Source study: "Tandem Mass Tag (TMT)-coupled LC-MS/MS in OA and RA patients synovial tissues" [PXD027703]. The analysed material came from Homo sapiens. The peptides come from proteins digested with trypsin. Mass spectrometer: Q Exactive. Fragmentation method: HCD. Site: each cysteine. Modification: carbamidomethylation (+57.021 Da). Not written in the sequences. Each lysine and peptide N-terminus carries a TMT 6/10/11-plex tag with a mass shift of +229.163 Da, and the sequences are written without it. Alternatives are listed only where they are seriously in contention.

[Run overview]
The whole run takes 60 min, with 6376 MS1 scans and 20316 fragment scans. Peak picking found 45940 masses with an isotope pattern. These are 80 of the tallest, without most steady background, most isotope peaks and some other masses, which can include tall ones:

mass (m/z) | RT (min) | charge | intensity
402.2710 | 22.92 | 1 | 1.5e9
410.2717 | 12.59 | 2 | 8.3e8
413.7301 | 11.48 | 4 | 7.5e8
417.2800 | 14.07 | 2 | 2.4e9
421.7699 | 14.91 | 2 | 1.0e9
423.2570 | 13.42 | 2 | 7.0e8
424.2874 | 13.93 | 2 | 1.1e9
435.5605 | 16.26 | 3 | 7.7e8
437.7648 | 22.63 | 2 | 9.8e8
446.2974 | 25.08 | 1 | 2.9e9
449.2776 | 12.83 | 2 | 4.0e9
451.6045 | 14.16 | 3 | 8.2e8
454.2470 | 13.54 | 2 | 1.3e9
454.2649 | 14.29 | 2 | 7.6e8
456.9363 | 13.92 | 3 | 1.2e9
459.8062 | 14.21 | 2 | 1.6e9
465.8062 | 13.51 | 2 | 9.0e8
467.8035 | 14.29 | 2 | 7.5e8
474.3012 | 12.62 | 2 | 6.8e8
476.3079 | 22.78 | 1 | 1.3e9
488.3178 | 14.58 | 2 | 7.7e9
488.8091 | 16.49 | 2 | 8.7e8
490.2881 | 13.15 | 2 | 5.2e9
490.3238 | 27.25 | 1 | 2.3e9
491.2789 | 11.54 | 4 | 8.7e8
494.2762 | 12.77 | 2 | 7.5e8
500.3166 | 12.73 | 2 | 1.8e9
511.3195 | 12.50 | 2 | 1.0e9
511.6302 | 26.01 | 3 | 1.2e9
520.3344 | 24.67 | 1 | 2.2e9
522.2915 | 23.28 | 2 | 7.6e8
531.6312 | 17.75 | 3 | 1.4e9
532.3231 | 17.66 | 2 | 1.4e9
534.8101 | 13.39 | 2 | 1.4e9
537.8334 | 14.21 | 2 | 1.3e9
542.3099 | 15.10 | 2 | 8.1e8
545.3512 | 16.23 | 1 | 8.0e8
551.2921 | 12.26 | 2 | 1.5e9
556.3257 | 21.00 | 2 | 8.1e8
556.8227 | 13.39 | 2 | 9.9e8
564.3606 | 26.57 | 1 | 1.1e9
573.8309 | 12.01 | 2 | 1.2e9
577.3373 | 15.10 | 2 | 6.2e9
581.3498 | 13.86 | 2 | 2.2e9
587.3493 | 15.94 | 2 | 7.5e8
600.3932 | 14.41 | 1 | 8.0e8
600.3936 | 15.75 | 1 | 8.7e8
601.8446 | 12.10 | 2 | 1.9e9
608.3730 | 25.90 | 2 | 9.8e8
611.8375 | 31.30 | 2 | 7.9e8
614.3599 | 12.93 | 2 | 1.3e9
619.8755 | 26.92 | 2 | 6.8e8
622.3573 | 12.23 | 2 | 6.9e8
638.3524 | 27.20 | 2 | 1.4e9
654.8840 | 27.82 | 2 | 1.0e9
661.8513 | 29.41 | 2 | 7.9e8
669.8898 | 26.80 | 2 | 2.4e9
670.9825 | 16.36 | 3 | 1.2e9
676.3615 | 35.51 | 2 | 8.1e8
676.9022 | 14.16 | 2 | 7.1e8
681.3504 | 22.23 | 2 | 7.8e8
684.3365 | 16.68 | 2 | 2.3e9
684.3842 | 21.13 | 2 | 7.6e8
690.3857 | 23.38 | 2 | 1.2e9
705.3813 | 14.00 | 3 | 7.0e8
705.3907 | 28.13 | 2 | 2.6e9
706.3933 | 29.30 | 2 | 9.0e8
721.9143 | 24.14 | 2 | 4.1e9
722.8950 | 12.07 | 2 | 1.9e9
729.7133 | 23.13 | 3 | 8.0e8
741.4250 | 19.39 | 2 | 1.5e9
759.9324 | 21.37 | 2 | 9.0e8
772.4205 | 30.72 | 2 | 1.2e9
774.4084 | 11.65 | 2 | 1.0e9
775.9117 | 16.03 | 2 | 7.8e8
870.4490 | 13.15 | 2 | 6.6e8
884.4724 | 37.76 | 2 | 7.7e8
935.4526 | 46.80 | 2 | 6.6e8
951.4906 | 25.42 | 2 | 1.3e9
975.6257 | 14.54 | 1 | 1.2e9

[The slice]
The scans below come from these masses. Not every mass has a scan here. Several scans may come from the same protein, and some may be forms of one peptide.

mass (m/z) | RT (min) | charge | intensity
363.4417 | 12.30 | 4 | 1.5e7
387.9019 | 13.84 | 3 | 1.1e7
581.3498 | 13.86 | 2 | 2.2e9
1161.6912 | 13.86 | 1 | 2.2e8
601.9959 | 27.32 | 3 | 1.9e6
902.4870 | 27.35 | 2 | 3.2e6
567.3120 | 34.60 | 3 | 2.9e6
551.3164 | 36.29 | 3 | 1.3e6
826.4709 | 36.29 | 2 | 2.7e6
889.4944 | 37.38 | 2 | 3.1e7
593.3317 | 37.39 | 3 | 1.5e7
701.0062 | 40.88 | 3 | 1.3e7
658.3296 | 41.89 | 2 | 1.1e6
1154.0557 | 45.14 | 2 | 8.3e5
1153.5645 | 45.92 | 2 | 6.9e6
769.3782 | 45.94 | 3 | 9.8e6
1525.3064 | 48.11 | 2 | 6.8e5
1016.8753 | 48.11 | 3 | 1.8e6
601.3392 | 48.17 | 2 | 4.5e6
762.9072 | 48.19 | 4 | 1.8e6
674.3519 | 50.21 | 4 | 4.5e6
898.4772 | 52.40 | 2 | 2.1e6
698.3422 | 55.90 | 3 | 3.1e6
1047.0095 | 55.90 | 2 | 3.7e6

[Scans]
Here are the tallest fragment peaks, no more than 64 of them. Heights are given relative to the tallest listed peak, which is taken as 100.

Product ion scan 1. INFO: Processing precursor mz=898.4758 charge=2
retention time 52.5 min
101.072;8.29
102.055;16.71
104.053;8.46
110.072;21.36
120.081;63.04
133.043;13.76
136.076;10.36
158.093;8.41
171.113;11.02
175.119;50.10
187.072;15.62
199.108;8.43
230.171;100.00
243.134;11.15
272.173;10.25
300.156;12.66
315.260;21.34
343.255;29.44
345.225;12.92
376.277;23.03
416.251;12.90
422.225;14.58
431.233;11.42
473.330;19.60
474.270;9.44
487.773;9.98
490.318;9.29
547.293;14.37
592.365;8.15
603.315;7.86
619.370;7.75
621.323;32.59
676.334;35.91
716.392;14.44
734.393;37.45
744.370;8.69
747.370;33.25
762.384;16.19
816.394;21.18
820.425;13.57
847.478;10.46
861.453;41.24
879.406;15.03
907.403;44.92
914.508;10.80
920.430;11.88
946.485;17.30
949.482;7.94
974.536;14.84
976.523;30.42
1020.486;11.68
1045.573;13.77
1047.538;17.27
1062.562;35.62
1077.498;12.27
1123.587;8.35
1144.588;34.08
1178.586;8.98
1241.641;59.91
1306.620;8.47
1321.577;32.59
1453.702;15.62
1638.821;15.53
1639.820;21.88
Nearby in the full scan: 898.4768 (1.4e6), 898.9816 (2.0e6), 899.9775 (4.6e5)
Assignment: LFEDLEFQQLER - 0.99
Protein: Pleckstrin homology-like domain family B member 1 (PHLDB1, Q86UU1)
Marked peaks: 175.12: y1 +R, 820.43: y6, 949.48: y7 +E, 1062.56: y8 +L, 1306.62: y10 +ED, 1453.70: y11 +F, 343.26: b1 +L, 619.37: b3 +FE, 734.39: b4 +D, 847.48: b5 +L, 976.52: b6 +E, 1123.59: b7 +F, 158.09: y1-NH3, 315.26: a1, 101.07: imm. Q, 102.06: imm. E, 120.08: imm. F, 230.17: tag ion

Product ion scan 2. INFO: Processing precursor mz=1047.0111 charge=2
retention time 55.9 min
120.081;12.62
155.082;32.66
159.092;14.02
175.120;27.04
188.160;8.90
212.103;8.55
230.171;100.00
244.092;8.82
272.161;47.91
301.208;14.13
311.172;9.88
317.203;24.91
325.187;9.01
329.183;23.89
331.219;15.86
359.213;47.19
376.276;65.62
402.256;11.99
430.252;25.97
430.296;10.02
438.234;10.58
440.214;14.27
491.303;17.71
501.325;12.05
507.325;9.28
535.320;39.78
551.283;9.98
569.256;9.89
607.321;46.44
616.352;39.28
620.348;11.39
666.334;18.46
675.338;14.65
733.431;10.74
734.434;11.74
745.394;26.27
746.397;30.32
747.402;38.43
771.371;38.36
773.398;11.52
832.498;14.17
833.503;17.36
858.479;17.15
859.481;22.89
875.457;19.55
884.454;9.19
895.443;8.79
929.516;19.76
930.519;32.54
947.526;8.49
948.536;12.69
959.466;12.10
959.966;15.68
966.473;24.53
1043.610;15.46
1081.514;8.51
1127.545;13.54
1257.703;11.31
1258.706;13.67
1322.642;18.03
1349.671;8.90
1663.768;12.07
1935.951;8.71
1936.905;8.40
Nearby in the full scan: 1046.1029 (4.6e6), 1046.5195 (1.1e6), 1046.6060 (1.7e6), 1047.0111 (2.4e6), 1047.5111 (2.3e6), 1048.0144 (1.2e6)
Assignment: EAPEDIQDLMDIFGDR - 0.99
Protein: GTPase IMAP family member 4 (GIMAP4, Q9NUV9)
Marked peaks: 175.12: y1 +R, 607.32: y5, 966.47: y8 +LMD, 1322.64: y11 +IQD, 1663.77: y14 +PED, 359.21: b1 +E, 430.25: b2 +A, 771.37: b5 +PED, 884.45: b6 +I, 1127.55: b8 +QD, 331.22: a1, 402.26: a2, 120.08: imm. F, 230.17: tag ion
Likely interfering peptide: APHPDQPEFTPVQDELEAM[+15.9949]ELWGPGV [z=3] - 272.16: y3, 329.18: y4, 535.32: b3, 747.40: b5, 875.46: b6, 1349.67: b10

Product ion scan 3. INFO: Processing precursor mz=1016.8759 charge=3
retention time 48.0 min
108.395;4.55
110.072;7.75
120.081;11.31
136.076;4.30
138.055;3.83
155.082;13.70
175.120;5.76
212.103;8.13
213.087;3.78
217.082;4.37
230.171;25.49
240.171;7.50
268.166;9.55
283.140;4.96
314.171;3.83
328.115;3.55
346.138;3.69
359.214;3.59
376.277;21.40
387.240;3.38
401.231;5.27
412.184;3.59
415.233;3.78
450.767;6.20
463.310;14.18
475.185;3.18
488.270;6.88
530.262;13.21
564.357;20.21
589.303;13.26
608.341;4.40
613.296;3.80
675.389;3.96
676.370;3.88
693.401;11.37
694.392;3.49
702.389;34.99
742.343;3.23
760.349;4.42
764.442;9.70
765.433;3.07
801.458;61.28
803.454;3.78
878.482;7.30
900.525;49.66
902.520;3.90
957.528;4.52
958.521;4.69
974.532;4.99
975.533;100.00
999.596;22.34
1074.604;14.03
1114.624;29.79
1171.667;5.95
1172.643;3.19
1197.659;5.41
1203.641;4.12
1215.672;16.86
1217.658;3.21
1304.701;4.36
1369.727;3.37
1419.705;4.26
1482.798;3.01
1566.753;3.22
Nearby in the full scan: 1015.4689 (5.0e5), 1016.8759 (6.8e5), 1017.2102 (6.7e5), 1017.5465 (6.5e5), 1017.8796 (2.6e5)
Assignment: ETELVVVDTPGIFDTEVPNAETSK - 0.99
Protein: GTPase IMAP family member 4 (GIMAP4, Q9NUV9)
Marked peaks: 376.28: y1 +K, 463.31: y2 +S, 564.36: y3 +T, 693.40: y4 +E, 764.44: y5 +A, 878.48: y6 +N, 975.53: y7 +P, 488.27: y7(2+), 1074.60: y8 +V, 1203.64: y9 +E, 1304.70: y10 +T, 359.21: b1 +E, 589.30: b3 +TE, 702.39: b4 +L, 801.46: b5 +V, 900.53: b6 +V, 999.60: b7 +V, 1114.62: b8 +D, 1215.67: b9 +T, 675.39: y4-H2O, 676.37: y4-NH3, 957.53: y7-H2O, 1197.66: b9-H2O, 155.08: PG internal, 212.10: PN internal, 217.08: DT internal, 268.17: PGI internal, 283.14: PNA internal, 314.17: VVD internal, 412.18: PNAE internal, 415.23: PGIF internal, 530.26: PGIFD internal, 120.08: imm. F, 230.17: tag ion

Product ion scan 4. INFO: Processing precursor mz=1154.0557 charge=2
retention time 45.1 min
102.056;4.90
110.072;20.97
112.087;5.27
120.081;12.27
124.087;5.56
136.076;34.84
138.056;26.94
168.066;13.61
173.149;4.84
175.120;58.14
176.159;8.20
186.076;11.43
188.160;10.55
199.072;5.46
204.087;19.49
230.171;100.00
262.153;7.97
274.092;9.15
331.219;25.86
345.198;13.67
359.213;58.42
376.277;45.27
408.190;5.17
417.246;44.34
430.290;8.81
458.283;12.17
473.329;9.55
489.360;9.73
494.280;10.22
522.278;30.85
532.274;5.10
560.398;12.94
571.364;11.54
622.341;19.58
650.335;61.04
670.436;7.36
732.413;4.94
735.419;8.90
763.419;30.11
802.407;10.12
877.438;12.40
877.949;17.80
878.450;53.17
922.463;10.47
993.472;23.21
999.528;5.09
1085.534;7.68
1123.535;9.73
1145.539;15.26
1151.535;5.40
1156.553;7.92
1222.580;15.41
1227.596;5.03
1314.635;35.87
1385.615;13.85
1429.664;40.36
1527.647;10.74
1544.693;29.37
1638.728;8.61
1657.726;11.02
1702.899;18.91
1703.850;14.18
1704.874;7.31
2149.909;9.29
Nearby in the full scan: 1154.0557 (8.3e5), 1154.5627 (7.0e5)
Assignment: EYQLN[+0.9840]DSAAYYLNDLER - 0.99
Protein: Guanine nucleotide-binding protein G(i) subunit alpha-2 (GNAI2, P04899)
Marked peaks: 175.12: y1 +R, 417.25: y3 +LE, 532.27: y4 +D, 922.46: y7 +YLN, 1085.53: y8 +Y, 1156.55: y9 +A, 1227.60: y10 +A, 1314.64: y11 +S, 1429.66: y12 +D, 1544.69: y13 +N[+0.9840], 359.21: b1 +E, 522.28: b2 +Y, 650.34: b3 +Q, 763.42: b4 +L, 878.45: b5 +N[+0.9840], 993.47: b6 +D, 1151.54: b8 +SA, 1222.58: b9 +A, 1527.65: y13-NH3, 331.22: a1, 494.28: a2, 622.34: a3, 1145.54: parent-NH3(2+), 102.06: imm. E, 112.09: imm. R-NH3, 136.08: imm. Y, 230.17: tag ion

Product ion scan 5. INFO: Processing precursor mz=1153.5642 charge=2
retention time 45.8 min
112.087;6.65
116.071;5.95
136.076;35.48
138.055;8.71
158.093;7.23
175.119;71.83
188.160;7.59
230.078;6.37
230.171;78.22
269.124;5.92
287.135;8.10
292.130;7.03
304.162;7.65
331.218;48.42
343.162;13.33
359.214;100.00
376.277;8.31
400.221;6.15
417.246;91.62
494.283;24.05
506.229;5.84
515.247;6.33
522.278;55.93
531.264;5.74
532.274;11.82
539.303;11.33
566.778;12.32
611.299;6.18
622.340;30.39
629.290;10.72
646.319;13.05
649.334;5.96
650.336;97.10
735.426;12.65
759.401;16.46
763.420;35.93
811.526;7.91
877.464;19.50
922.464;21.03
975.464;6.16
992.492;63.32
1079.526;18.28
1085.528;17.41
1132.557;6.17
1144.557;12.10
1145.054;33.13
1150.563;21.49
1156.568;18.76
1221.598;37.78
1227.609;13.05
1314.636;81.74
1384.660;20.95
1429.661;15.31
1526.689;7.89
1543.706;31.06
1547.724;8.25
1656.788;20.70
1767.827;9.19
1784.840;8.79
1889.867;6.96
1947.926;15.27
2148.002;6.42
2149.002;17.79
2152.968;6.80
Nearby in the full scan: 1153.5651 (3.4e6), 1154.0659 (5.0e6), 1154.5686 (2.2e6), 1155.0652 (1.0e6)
Compared with scan 4, this peptide measures about 0.98 Da lighter. Shared peaks include scan 4's y3, y4, y7, y8, y9, y10, y11 and y12. Moved by the same mass: scan 4's b5 to 877.46, b6 to 992.49, b8 to 1150.56, b9 to 1221.60, y13 to 1543.71.
Assignment: EYQLNDSAAYYLNDLER - 0.99
Protein: Guanine nucleotide-binding protein G(i) subunit alpha-2 (GNAI2, P04899)
Marked peaks: 175.12: y1 +R, 304.16: y2 +E, 417.25: y3 +L, 532.27: y4 +D, 646.32: y5 +N, 759.40: y6 +L, 922.46: y7 +Y, 1085.53: y8 +Y, 1156.57: y9 +A, 1227.61: y10 +A, 1314.64: y11 +S, 1429.66: y12 +D, 1543.71: y13 +N, 1656.79: y14 +L, 1784.84: y15 +Q, 1947.93: y16 +Y, 359.21: b1 +E, 522.28: b2 +Y, 650.34: b3 +Q, 763.42: b4 +L, 877.46: b5 +N, 992.49: b6 +D, 1079.53: b7 +S, 1150.56: b8 +A, 1221.60: b9 +A, 1384.66: b10 +Y, 1547.72: b11 +Y, 1889.87: b14 +LND, 158.09: y1-NH3, 287.14: y2-NH3, 400.22: y3-NH3, 515.25: y4-NH3, 629.29: y5-NH3, 1526.69: y13-NH3, 1767.83: y15-NH3, 975.46: b6-NH3, 1132.56: b8-H2O, 331.22: a1, 494.28: a2, 622.34: a3, 735.43: a4, 1144.56: parent-H2O(2+), 1145.05: parent-NH3(2+), 230.08: ND internal, 292.13: YQ internal, 343.16: LND internal, 506.23: YLND internal, 112.09: imm. R-NH3, 136.08: imm. Y, 230.17: tag ion

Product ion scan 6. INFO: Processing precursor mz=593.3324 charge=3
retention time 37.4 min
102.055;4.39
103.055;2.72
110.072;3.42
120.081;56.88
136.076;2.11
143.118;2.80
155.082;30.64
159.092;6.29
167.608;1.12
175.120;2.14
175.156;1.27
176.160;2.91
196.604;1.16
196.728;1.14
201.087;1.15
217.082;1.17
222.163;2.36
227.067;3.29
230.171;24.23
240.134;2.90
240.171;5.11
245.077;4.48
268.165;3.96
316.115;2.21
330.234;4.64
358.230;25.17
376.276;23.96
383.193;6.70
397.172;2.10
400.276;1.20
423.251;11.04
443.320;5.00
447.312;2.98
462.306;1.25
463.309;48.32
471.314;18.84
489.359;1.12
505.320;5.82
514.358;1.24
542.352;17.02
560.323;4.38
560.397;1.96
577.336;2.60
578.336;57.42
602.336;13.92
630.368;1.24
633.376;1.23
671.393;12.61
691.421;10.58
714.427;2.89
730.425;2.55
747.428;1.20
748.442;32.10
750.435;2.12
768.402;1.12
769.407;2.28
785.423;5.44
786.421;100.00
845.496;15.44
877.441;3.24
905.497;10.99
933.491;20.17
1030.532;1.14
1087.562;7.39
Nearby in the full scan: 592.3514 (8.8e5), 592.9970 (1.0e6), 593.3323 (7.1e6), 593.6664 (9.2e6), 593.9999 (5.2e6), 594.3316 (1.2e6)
Assignment: QIAEDFPGIDSK - 0.99
Protein: Stromelysin-1 (MMP3, P08254)
Marked peaks: 376.28: y1 +K, 463.31: y2 +S, 578.34: y3 +D, 691.42: y4 +I, 748.44: y5 +G, 845.50: y6 +P, 423.25: y6(2+), 358.23: b1 +Q, 471.31: b2 +I, 542.35: b3 +A, 671.39: b4 +E, 786.42: b5 +D, 933.49: b6 +F, 1087.56: b8 +PG, 560.32: y3-H2O, 730.43: y5-H2O, 330.23: a1, 443.32: a2, 514.36: a3, 905.50: a6, 155.08: PG internal, 201.09: AE internal, 217.08: ED-CO internal, 227.07: ED-H2O internal, 245.08: ED internal, 268.17: PGI internal, 316.12: AED internal, 383.19: PGID internal, 102.06: imm. E, 120.08: imm. F, 230.17: tag ion

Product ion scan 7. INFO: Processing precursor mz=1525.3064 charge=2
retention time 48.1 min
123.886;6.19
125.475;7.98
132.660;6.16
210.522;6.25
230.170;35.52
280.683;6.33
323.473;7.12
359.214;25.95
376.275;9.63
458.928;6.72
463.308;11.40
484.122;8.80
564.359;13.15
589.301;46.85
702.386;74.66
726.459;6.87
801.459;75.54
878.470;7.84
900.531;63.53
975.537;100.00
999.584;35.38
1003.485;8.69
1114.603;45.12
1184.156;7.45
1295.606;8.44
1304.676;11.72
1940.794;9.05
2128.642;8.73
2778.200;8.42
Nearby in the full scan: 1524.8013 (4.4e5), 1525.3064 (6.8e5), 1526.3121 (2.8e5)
Assignment: ETELVVVDTPGIFDTEVPNAETSK as its M+1 isotope - 0.99
Protein: GTPase IMAP family member 4 (GIMAP4, Q9NUV9)
Marked peaks: 376.28: y1 +K, 463.31: y2 +S, 564.36: y3 +T, 878.47: y6 +NAE, 975.54: y7 +P, 1304.68: y10 +TEV, 359.21: b1 +E, 589.30: b3 +TE, 702.39: b4 +L, 801.46: b5 +V, 900.53: b6 +V, 999.58: b7 +V, 1114.60: b8 +D, 230.17: tag ion

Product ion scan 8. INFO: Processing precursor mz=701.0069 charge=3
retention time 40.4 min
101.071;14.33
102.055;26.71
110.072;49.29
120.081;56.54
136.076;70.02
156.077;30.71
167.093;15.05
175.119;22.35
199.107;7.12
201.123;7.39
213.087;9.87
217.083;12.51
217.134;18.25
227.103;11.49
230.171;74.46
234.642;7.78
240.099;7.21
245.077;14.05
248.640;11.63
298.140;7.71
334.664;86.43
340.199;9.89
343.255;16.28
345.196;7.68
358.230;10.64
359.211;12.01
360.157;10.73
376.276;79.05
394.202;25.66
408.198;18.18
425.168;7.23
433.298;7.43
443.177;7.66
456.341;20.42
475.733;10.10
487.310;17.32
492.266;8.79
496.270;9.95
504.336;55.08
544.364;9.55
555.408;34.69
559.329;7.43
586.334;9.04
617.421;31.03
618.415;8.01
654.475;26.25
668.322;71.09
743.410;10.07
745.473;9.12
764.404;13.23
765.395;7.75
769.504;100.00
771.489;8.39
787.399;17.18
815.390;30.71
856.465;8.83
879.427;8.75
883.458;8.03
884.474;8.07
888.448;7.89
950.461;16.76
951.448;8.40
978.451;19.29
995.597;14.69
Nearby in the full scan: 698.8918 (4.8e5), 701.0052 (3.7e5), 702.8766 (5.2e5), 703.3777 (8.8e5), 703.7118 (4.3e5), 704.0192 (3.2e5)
Assignment: EHGDFYPFDGPGNVLAH - 0.99
Protein: Stromelysin-1 (MMP3, P08254)
Marked peaks: 156.08: y1 +H, 340.20: y3 +LA, 764.40: y8, 879.43: y9 +D, 359.21: b1 +E, 496.27: b2 +H, 248.64: b2(2+), 668.32: b4 +GD, 334.66: b4(2+), 815.39: b5 +F, 408.20: b5(2+), 978.45: b6 +Y, 787.40: a5, 950.46: a6, 360.16: PFD internal, 102.06: imm. E, 110.07: imm. H, 120.08: imm. F, 136.08: imm. Y, 230.17: tag ion

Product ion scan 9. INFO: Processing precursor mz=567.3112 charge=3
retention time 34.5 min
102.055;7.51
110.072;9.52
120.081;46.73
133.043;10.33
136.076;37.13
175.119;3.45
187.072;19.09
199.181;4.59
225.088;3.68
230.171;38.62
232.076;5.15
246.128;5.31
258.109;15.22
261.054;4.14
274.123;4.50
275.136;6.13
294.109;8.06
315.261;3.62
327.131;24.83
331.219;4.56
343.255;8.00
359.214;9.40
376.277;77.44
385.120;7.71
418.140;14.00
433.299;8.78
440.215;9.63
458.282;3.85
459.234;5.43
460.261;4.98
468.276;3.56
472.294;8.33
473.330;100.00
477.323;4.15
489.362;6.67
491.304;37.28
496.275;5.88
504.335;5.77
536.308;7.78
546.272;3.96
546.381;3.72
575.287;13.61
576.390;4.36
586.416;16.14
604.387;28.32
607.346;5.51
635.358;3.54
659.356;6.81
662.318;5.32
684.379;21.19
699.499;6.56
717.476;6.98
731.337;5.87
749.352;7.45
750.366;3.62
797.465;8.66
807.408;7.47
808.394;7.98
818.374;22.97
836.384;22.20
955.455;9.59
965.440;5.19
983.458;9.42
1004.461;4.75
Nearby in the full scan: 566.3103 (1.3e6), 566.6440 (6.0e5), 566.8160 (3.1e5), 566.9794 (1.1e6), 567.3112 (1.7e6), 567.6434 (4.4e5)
Assignment: TEDSSSFLIDK - 0.99
Protein: Thyroxine-binding globulin (SERPINA7, P05543)
Marked peaks: 376.28: y1 +K, 491.30: y2 +D, 604.39: y3 +I, 717.48: y4 +L, 331.22: b1 +T, 460.26: b2 +E, 575.29: b3 +D, 662.32: b4 +S, 749.35: b5 +S, 836.38: b6 +S, 983.46: b7 +F, 731.34: b5-H2O, 818.37: b6-H2O, 965.44: b7-H2O, 808.39: a6, 955.46: a7, 102.06: imm. E, 120.08: imm. F, 230.17: tag ion

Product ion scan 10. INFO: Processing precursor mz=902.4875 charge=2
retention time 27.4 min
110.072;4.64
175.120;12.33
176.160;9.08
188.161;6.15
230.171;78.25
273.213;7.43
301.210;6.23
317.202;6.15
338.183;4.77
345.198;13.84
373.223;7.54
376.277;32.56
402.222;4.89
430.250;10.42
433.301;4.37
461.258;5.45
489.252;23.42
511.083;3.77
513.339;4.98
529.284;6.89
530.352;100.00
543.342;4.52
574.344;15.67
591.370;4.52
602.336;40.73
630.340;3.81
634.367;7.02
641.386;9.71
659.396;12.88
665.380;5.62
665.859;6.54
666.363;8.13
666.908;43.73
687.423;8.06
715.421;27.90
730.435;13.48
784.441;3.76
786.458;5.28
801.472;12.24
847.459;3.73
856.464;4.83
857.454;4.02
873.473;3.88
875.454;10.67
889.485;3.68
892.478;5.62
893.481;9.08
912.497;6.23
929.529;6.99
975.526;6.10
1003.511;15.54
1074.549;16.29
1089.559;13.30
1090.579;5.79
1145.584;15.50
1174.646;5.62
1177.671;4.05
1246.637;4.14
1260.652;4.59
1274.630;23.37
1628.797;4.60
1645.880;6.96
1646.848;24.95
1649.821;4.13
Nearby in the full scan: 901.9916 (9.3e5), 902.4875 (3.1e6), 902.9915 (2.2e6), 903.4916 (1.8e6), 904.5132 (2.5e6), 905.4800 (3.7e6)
Assignment: DGSLICQAAEPGK - 0.99
Protein: Myomesin-2 (MYOM2, P54296)
Marked peaks: 376.28: y1 +K, 433.30: y2 +G, 530.35: y3 +P, 659.40: y4 +E, 730.44: y5 +A, 801.47: y6 +A, 929.53: y7 +Q, 1089.56: y8 +C, 345.20: b1 +D, 402.22: b2 +G, 489.25: b3 +S, 602.34: b4 +L, 715.42: b5 +I, 875.45: b6 +C, 1003.51: b7 +Q, 1074.55: b8 +A, 1145.58: b9 +A, 1274.63: b10 +E, 641.39: y4-H2O, 784.44: y6-NH3, 912.50: y7-NH3, 317.20: a1, 461.26: a3, 574.34: a4, 687.42: a5, 847.46: a6, 1246.64: a10, 893.48: parent-H2O(2+), 230.17: tag ion

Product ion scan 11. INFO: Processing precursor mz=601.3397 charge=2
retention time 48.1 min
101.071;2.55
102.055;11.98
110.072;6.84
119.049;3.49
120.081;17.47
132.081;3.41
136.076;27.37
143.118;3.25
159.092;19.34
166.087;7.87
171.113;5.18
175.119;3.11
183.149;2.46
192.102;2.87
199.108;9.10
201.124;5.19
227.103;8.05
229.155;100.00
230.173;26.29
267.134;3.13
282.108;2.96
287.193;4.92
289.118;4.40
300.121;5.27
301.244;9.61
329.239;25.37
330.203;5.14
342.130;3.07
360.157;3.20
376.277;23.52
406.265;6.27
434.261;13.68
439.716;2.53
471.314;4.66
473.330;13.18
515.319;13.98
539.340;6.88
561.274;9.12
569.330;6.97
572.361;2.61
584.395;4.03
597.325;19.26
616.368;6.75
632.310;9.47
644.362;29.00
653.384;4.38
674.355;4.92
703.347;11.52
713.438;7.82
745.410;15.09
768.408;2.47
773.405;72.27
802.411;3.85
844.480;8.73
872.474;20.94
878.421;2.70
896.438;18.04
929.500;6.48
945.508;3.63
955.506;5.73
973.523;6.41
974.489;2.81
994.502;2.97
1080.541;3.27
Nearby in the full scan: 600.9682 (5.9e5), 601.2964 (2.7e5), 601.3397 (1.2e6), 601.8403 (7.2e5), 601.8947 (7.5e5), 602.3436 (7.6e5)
Assignment: VWEEVTPL - 0.99
Protein: Stromelysin-1 (MMP3, P08254) (or a close relative)
Marked peaks: 229.16: y2 +PL, 330.20: y3 +T, 329.24: b1 +V, 515.32: b2 +W, 644.36: b3 +E, 773.41: b4 +E, 872.47: b5 +V, 973.52: b6 +T, 955.51: b6-H2O, 301.24: a1, 616.37: a3, 745.41: a4, 844.48: a5, 171.11: TP-CO internal, 199.11: TP internal, 201.12: VT internal, 102.06: imm. E, 159.09: imm. W

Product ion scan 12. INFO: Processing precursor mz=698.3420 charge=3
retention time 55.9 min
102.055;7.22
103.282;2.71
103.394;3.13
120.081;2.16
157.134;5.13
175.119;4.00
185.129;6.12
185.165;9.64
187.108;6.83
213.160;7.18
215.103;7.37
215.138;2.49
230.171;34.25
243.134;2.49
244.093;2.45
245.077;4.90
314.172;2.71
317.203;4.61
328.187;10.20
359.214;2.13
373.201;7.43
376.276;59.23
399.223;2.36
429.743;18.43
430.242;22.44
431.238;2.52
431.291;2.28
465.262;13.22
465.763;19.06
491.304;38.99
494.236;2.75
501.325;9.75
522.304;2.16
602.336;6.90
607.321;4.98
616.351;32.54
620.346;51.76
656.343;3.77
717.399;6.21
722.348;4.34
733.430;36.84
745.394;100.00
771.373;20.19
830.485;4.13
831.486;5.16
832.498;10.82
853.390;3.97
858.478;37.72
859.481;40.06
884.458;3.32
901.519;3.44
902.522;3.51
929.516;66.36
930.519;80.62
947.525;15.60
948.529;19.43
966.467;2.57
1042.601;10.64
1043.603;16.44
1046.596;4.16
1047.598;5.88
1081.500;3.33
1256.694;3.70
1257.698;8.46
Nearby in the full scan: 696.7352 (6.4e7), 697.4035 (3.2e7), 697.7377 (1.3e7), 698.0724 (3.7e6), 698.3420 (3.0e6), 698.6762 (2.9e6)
The same neutral mass as scan 2, at another charge and at about the same time. Recurring here: that scan's b1, b5, b6, y1, y5 and y8.
Assignment: EAPEDIQDLMDIFGDR - 0.90
Protein: GTPase IMAP family member 4 (GIMAP4, Q9NUV9)
Marked peaks: 175.12: y1 +R, 494.24: y4 +FGD, 607.32: y5 +I, 722.35: y6 +D, 853.39: y7 +M, 966.47: y8 +L, 1081.50: y9 +D, 359.21: b1 +E, 656.34: b4 +APE, 771.37: b5 +D, 884.46: b6 +I, 102.06: imm. E, 120.08: imm. F, 230.17: tag ion

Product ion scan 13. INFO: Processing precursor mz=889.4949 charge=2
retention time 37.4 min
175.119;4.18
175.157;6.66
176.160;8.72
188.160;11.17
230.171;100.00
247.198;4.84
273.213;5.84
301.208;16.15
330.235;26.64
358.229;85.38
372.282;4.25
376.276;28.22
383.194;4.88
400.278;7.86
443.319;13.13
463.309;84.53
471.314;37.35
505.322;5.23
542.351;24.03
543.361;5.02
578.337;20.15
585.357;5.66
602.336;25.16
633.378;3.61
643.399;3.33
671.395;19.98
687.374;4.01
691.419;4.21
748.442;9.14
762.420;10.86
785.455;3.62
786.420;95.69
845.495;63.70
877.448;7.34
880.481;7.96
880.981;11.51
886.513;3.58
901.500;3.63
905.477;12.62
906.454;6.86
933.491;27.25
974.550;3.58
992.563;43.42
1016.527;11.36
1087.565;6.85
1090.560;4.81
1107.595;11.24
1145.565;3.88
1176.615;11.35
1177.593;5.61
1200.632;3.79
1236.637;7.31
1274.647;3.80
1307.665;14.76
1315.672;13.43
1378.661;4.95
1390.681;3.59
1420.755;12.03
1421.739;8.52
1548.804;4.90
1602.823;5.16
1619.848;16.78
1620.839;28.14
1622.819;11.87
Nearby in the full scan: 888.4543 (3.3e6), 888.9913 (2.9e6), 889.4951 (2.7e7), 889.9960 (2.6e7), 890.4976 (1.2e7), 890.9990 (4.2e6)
The same neutral mass as scan 6, at another charge and at about the same time. Shared peaks include that scan's b6, b8, y1, y2, y3, y4, y5 and y6.
Assignment: QIAEDFPGIDSK - 0.99
Protein: Stromelysin-1 (MMP3, P08254)
Marked peaks: 376.28: y1 +K, 463.31: y2 +S, 578.34: y3 +D, 691.42: y4 +I, 748.44: y5 +G, 845.50: y6 +P, 992.56: y7 +F, 1107.60: y8 +D, 1236.64: y9 +E, 1307.67: y10 +A, 1420.76: y11 +I, 358.23: b1 +Q, 471.31: b2 +I, 542.35: b3 +A, 671.40: b4 +E, 786.42: b5 +D, 933.49: b6 +F, 1087.57: b8 +PG, 1315.67: b10 +ID, 974.55: y7-H2O, 1090.56: y8-NH3, 330.24: a1, 443.32: a2, 643.40: a4, 880.48: parent-H2O(2+), 880.98: parent-NH3(2+), 383.19: PGID internal, 230.17: tag ion

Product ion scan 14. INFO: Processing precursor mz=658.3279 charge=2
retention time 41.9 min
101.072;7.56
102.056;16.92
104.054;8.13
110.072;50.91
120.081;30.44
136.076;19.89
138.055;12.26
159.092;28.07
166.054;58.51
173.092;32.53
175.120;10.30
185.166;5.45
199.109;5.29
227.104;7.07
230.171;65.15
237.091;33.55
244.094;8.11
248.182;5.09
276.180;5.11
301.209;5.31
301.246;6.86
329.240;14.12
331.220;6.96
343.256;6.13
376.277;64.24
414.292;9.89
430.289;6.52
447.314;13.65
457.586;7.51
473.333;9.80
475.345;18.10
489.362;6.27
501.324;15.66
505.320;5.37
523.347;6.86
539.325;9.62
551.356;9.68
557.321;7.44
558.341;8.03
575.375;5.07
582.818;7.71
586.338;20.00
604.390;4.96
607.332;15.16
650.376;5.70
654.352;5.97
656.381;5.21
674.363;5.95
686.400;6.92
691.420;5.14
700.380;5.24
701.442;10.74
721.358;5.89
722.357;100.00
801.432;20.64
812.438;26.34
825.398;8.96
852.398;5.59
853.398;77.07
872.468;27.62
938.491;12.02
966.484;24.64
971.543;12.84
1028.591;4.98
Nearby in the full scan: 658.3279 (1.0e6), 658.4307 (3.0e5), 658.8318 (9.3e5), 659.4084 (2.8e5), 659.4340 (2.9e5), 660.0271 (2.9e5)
Assignment: VYDDMILAM[+15.9949] - 0.99
Protein: Myomesin-2 (MYOM2, P54296)
Marked peaks: 166.05: y1 +M[+15.9949], 237.09: y2 +A, 329.24: b1 +V, 607.33: b3 +YD, 722.36: b4 +D, 853.40: b5 +M, 966.48: b6 +I, 102.06: y1-CH4SO, 173.09: y2-CH4SO, 301.25: a1, 825.40: a5, 938.49: a6, 104.05: imm. M, 136.08: imm. Y, 230.17: tag ion

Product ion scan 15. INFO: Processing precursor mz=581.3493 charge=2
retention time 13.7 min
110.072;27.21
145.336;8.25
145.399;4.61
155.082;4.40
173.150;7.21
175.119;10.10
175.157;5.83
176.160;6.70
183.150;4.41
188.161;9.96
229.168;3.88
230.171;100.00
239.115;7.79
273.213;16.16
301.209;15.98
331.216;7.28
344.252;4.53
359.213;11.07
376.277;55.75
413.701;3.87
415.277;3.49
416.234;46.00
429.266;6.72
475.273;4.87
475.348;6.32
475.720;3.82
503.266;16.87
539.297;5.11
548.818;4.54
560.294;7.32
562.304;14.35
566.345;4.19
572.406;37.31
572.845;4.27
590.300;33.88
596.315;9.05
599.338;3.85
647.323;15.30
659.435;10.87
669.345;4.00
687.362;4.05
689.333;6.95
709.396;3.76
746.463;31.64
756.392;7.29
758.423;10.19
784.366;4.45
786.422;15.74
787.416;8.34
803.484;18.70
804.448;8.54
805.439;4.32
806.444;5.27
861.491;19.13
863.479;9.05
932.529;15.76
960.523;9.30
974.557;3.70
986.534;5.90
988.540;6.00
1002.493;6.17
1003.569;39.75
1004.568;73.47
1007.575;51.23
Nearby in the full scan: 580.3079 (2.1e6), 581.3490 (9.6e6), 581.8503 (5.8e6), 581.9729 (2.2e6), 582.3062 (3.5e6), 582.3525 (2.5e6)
Assignment: ADSSPVK - 0.99
Protein: Immunoglobulin lambda constant 2 (IGLC2, P0DOY2) (or a close relative)
Marked peaks: 376.28: y1 +K, 475.35: y2 +V, 572.41: y3 +P, 659.44: y4 +S, 746.46: y5 +S, 861.49: y6 +D, 301.21: b1 +A, 416.23: b2 +D, 503.27: b3 +S, 590.30: b4 +S, 687.36: b5 +P, 786.42: b6 +V, 669.35: b5-H2O, 273.21: a1, 475.27: a3, 562.30: a4, 758.42: a6, 572.85: parent-NH3(2+), 230.17: tag ion

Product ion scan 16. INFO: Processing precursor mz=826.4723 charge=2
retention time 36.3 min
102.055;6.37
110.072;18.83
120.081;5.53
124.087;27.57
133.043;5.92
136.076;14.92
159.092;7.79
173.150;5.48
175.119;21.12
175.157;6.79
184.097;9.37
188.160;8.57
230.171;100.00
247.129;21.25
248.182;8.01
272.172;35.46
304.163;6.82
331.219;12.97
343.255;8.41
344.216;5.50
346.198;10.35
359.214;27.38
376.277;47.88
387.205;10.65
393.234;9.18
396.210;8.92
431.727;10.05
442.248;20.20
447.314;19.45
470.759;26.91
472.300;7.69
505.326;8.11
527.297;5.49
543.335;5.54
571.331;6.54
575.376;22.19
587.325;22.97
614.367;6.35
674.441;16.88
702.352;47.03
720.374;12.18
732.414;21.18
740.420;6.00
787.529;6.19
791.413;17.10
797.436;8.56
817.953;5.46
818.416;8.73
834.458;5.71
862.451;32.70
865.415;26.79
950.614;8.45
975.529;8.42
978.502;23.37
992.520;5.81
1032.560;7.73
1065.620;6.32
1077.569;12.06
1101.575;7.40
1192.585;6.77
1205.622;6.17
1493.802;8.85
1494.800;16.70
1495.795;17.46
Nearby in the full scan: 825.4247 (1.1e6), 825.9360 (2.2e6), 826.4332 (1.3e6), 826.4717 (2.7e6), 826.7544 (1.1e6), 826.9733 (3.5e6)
Assignment: EIDDYIVQAK - 0.99
Protein: Receptor expression-enhancing protein 3 (REEP3, Q6NUK4)
Marked peaks: 376.28: y1 +K, 447.31: y2 +A, 575.38: y3 +Q, 674.44: y4 +V, 787.53: y5 +I, 1065.62: y7 +DY, 359.21: b1 +E, 472.30: b2 +I, 587.33: b3 +D, 702.35: b4 +D, 865.42: b5 +Y, 978.50: b6 +I, 1077.57: b7 +V, 1205.62: b8 +Q, 331.22: a1, 817.95: parent-NH3(2+), 102.06: imm. E, 136.08: imm. Y, 230.17: tag ion

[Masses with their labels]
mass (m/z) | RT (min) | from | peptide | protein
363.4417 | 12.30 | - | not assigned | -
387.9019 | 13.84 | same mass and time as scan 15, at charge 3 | ADSSPVK | IGLC2 (or a close relative)
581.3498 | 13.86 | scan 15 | ADSSPVK | IGLC2 (or a close relative)
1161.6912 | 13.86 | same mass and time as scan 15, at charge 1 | ADSSPVK | IGLC2 (or a close relative)
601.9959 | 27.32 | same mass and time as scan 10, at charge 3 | DGSLICQAAEPGK | MYOM2
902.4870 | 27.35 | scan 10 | DGSLICQAAEPGK | MYOM2
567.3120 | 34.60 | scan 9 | TEDSSSFLIDK | SERPINA7
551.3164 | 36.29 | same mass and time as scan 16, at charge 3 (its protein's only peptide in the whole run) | EIDDYIVQAK | REEP3 (rests on one peptide)
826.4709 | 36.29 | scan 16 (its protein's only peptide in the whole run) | EIDDYIVQAK | REEP3 (rests on one peptide)
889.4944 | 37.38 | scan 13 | QIAEDFPGIDSK | MMP3
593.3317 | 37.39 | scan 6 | QIAEDFPGIDSK | MMP3
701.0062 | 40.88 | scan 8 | EHGDFYPFDGPGNVLAH | MMP3
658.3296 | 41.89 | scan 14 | VYDDMILAM[+15.9949] | MYOM2
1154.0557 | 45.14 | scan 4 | EYQLN[+0.9840]DSAAYYLNDLER | GNAI2
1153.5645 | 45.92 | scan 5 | EYQLNDSAAYYLNDLER | GNAI2
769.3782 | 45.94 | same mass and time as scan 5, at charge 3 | EYQLNDSAAYYLNDLER | GNAI2
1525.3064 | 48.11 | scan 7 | ETELVVVDTPGIFDTEVPNAETSK as its M+1 isotope | GIMAP4
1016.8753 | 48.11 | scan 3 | ETELVVVDTPGIFDTEVPNAETSK | GIMAP4
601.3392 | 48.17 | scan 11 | VWEEVTPL | MMP3 (or a close relative)
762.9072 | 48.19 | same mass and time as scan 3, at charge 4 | ETELVVVDTPGIFDTEVPNAETSK | GIMAP4
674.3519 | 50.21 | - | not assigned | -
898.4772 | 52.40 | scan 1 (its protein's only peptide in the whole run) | LFEDLEFQQLER | PHLDB1 (rests on one peptide)
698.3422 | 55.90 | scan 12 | EAPEDIQDLMDIFGDR | GIMAP4
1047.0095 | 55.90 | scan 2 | EAPEDIQDLMDIFGDR | GIMAP4

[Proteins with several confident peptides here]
- Scans 2, 3, 7 and 12: 2 peptides of GTPase IMAP family member 4 (GIMAP4, Q9NUV9). These scans cover residues 78-101 and 170-185 of its 329 residues.
- Scans 6, 8, 11 and 13: 3 peptides of Stromelysin-1 (MMP3, P08254). These scans cover residues 140-147, 167-183 and 425-436 of its 477 residues. 1 of the peptides could also come from a close relative.
- Scans 10 and 14: 2 peptides of Myomesin-2 (MYOM2, P54296). These scans cover residues 190-202 and 1219-1227 of its 1465 residues.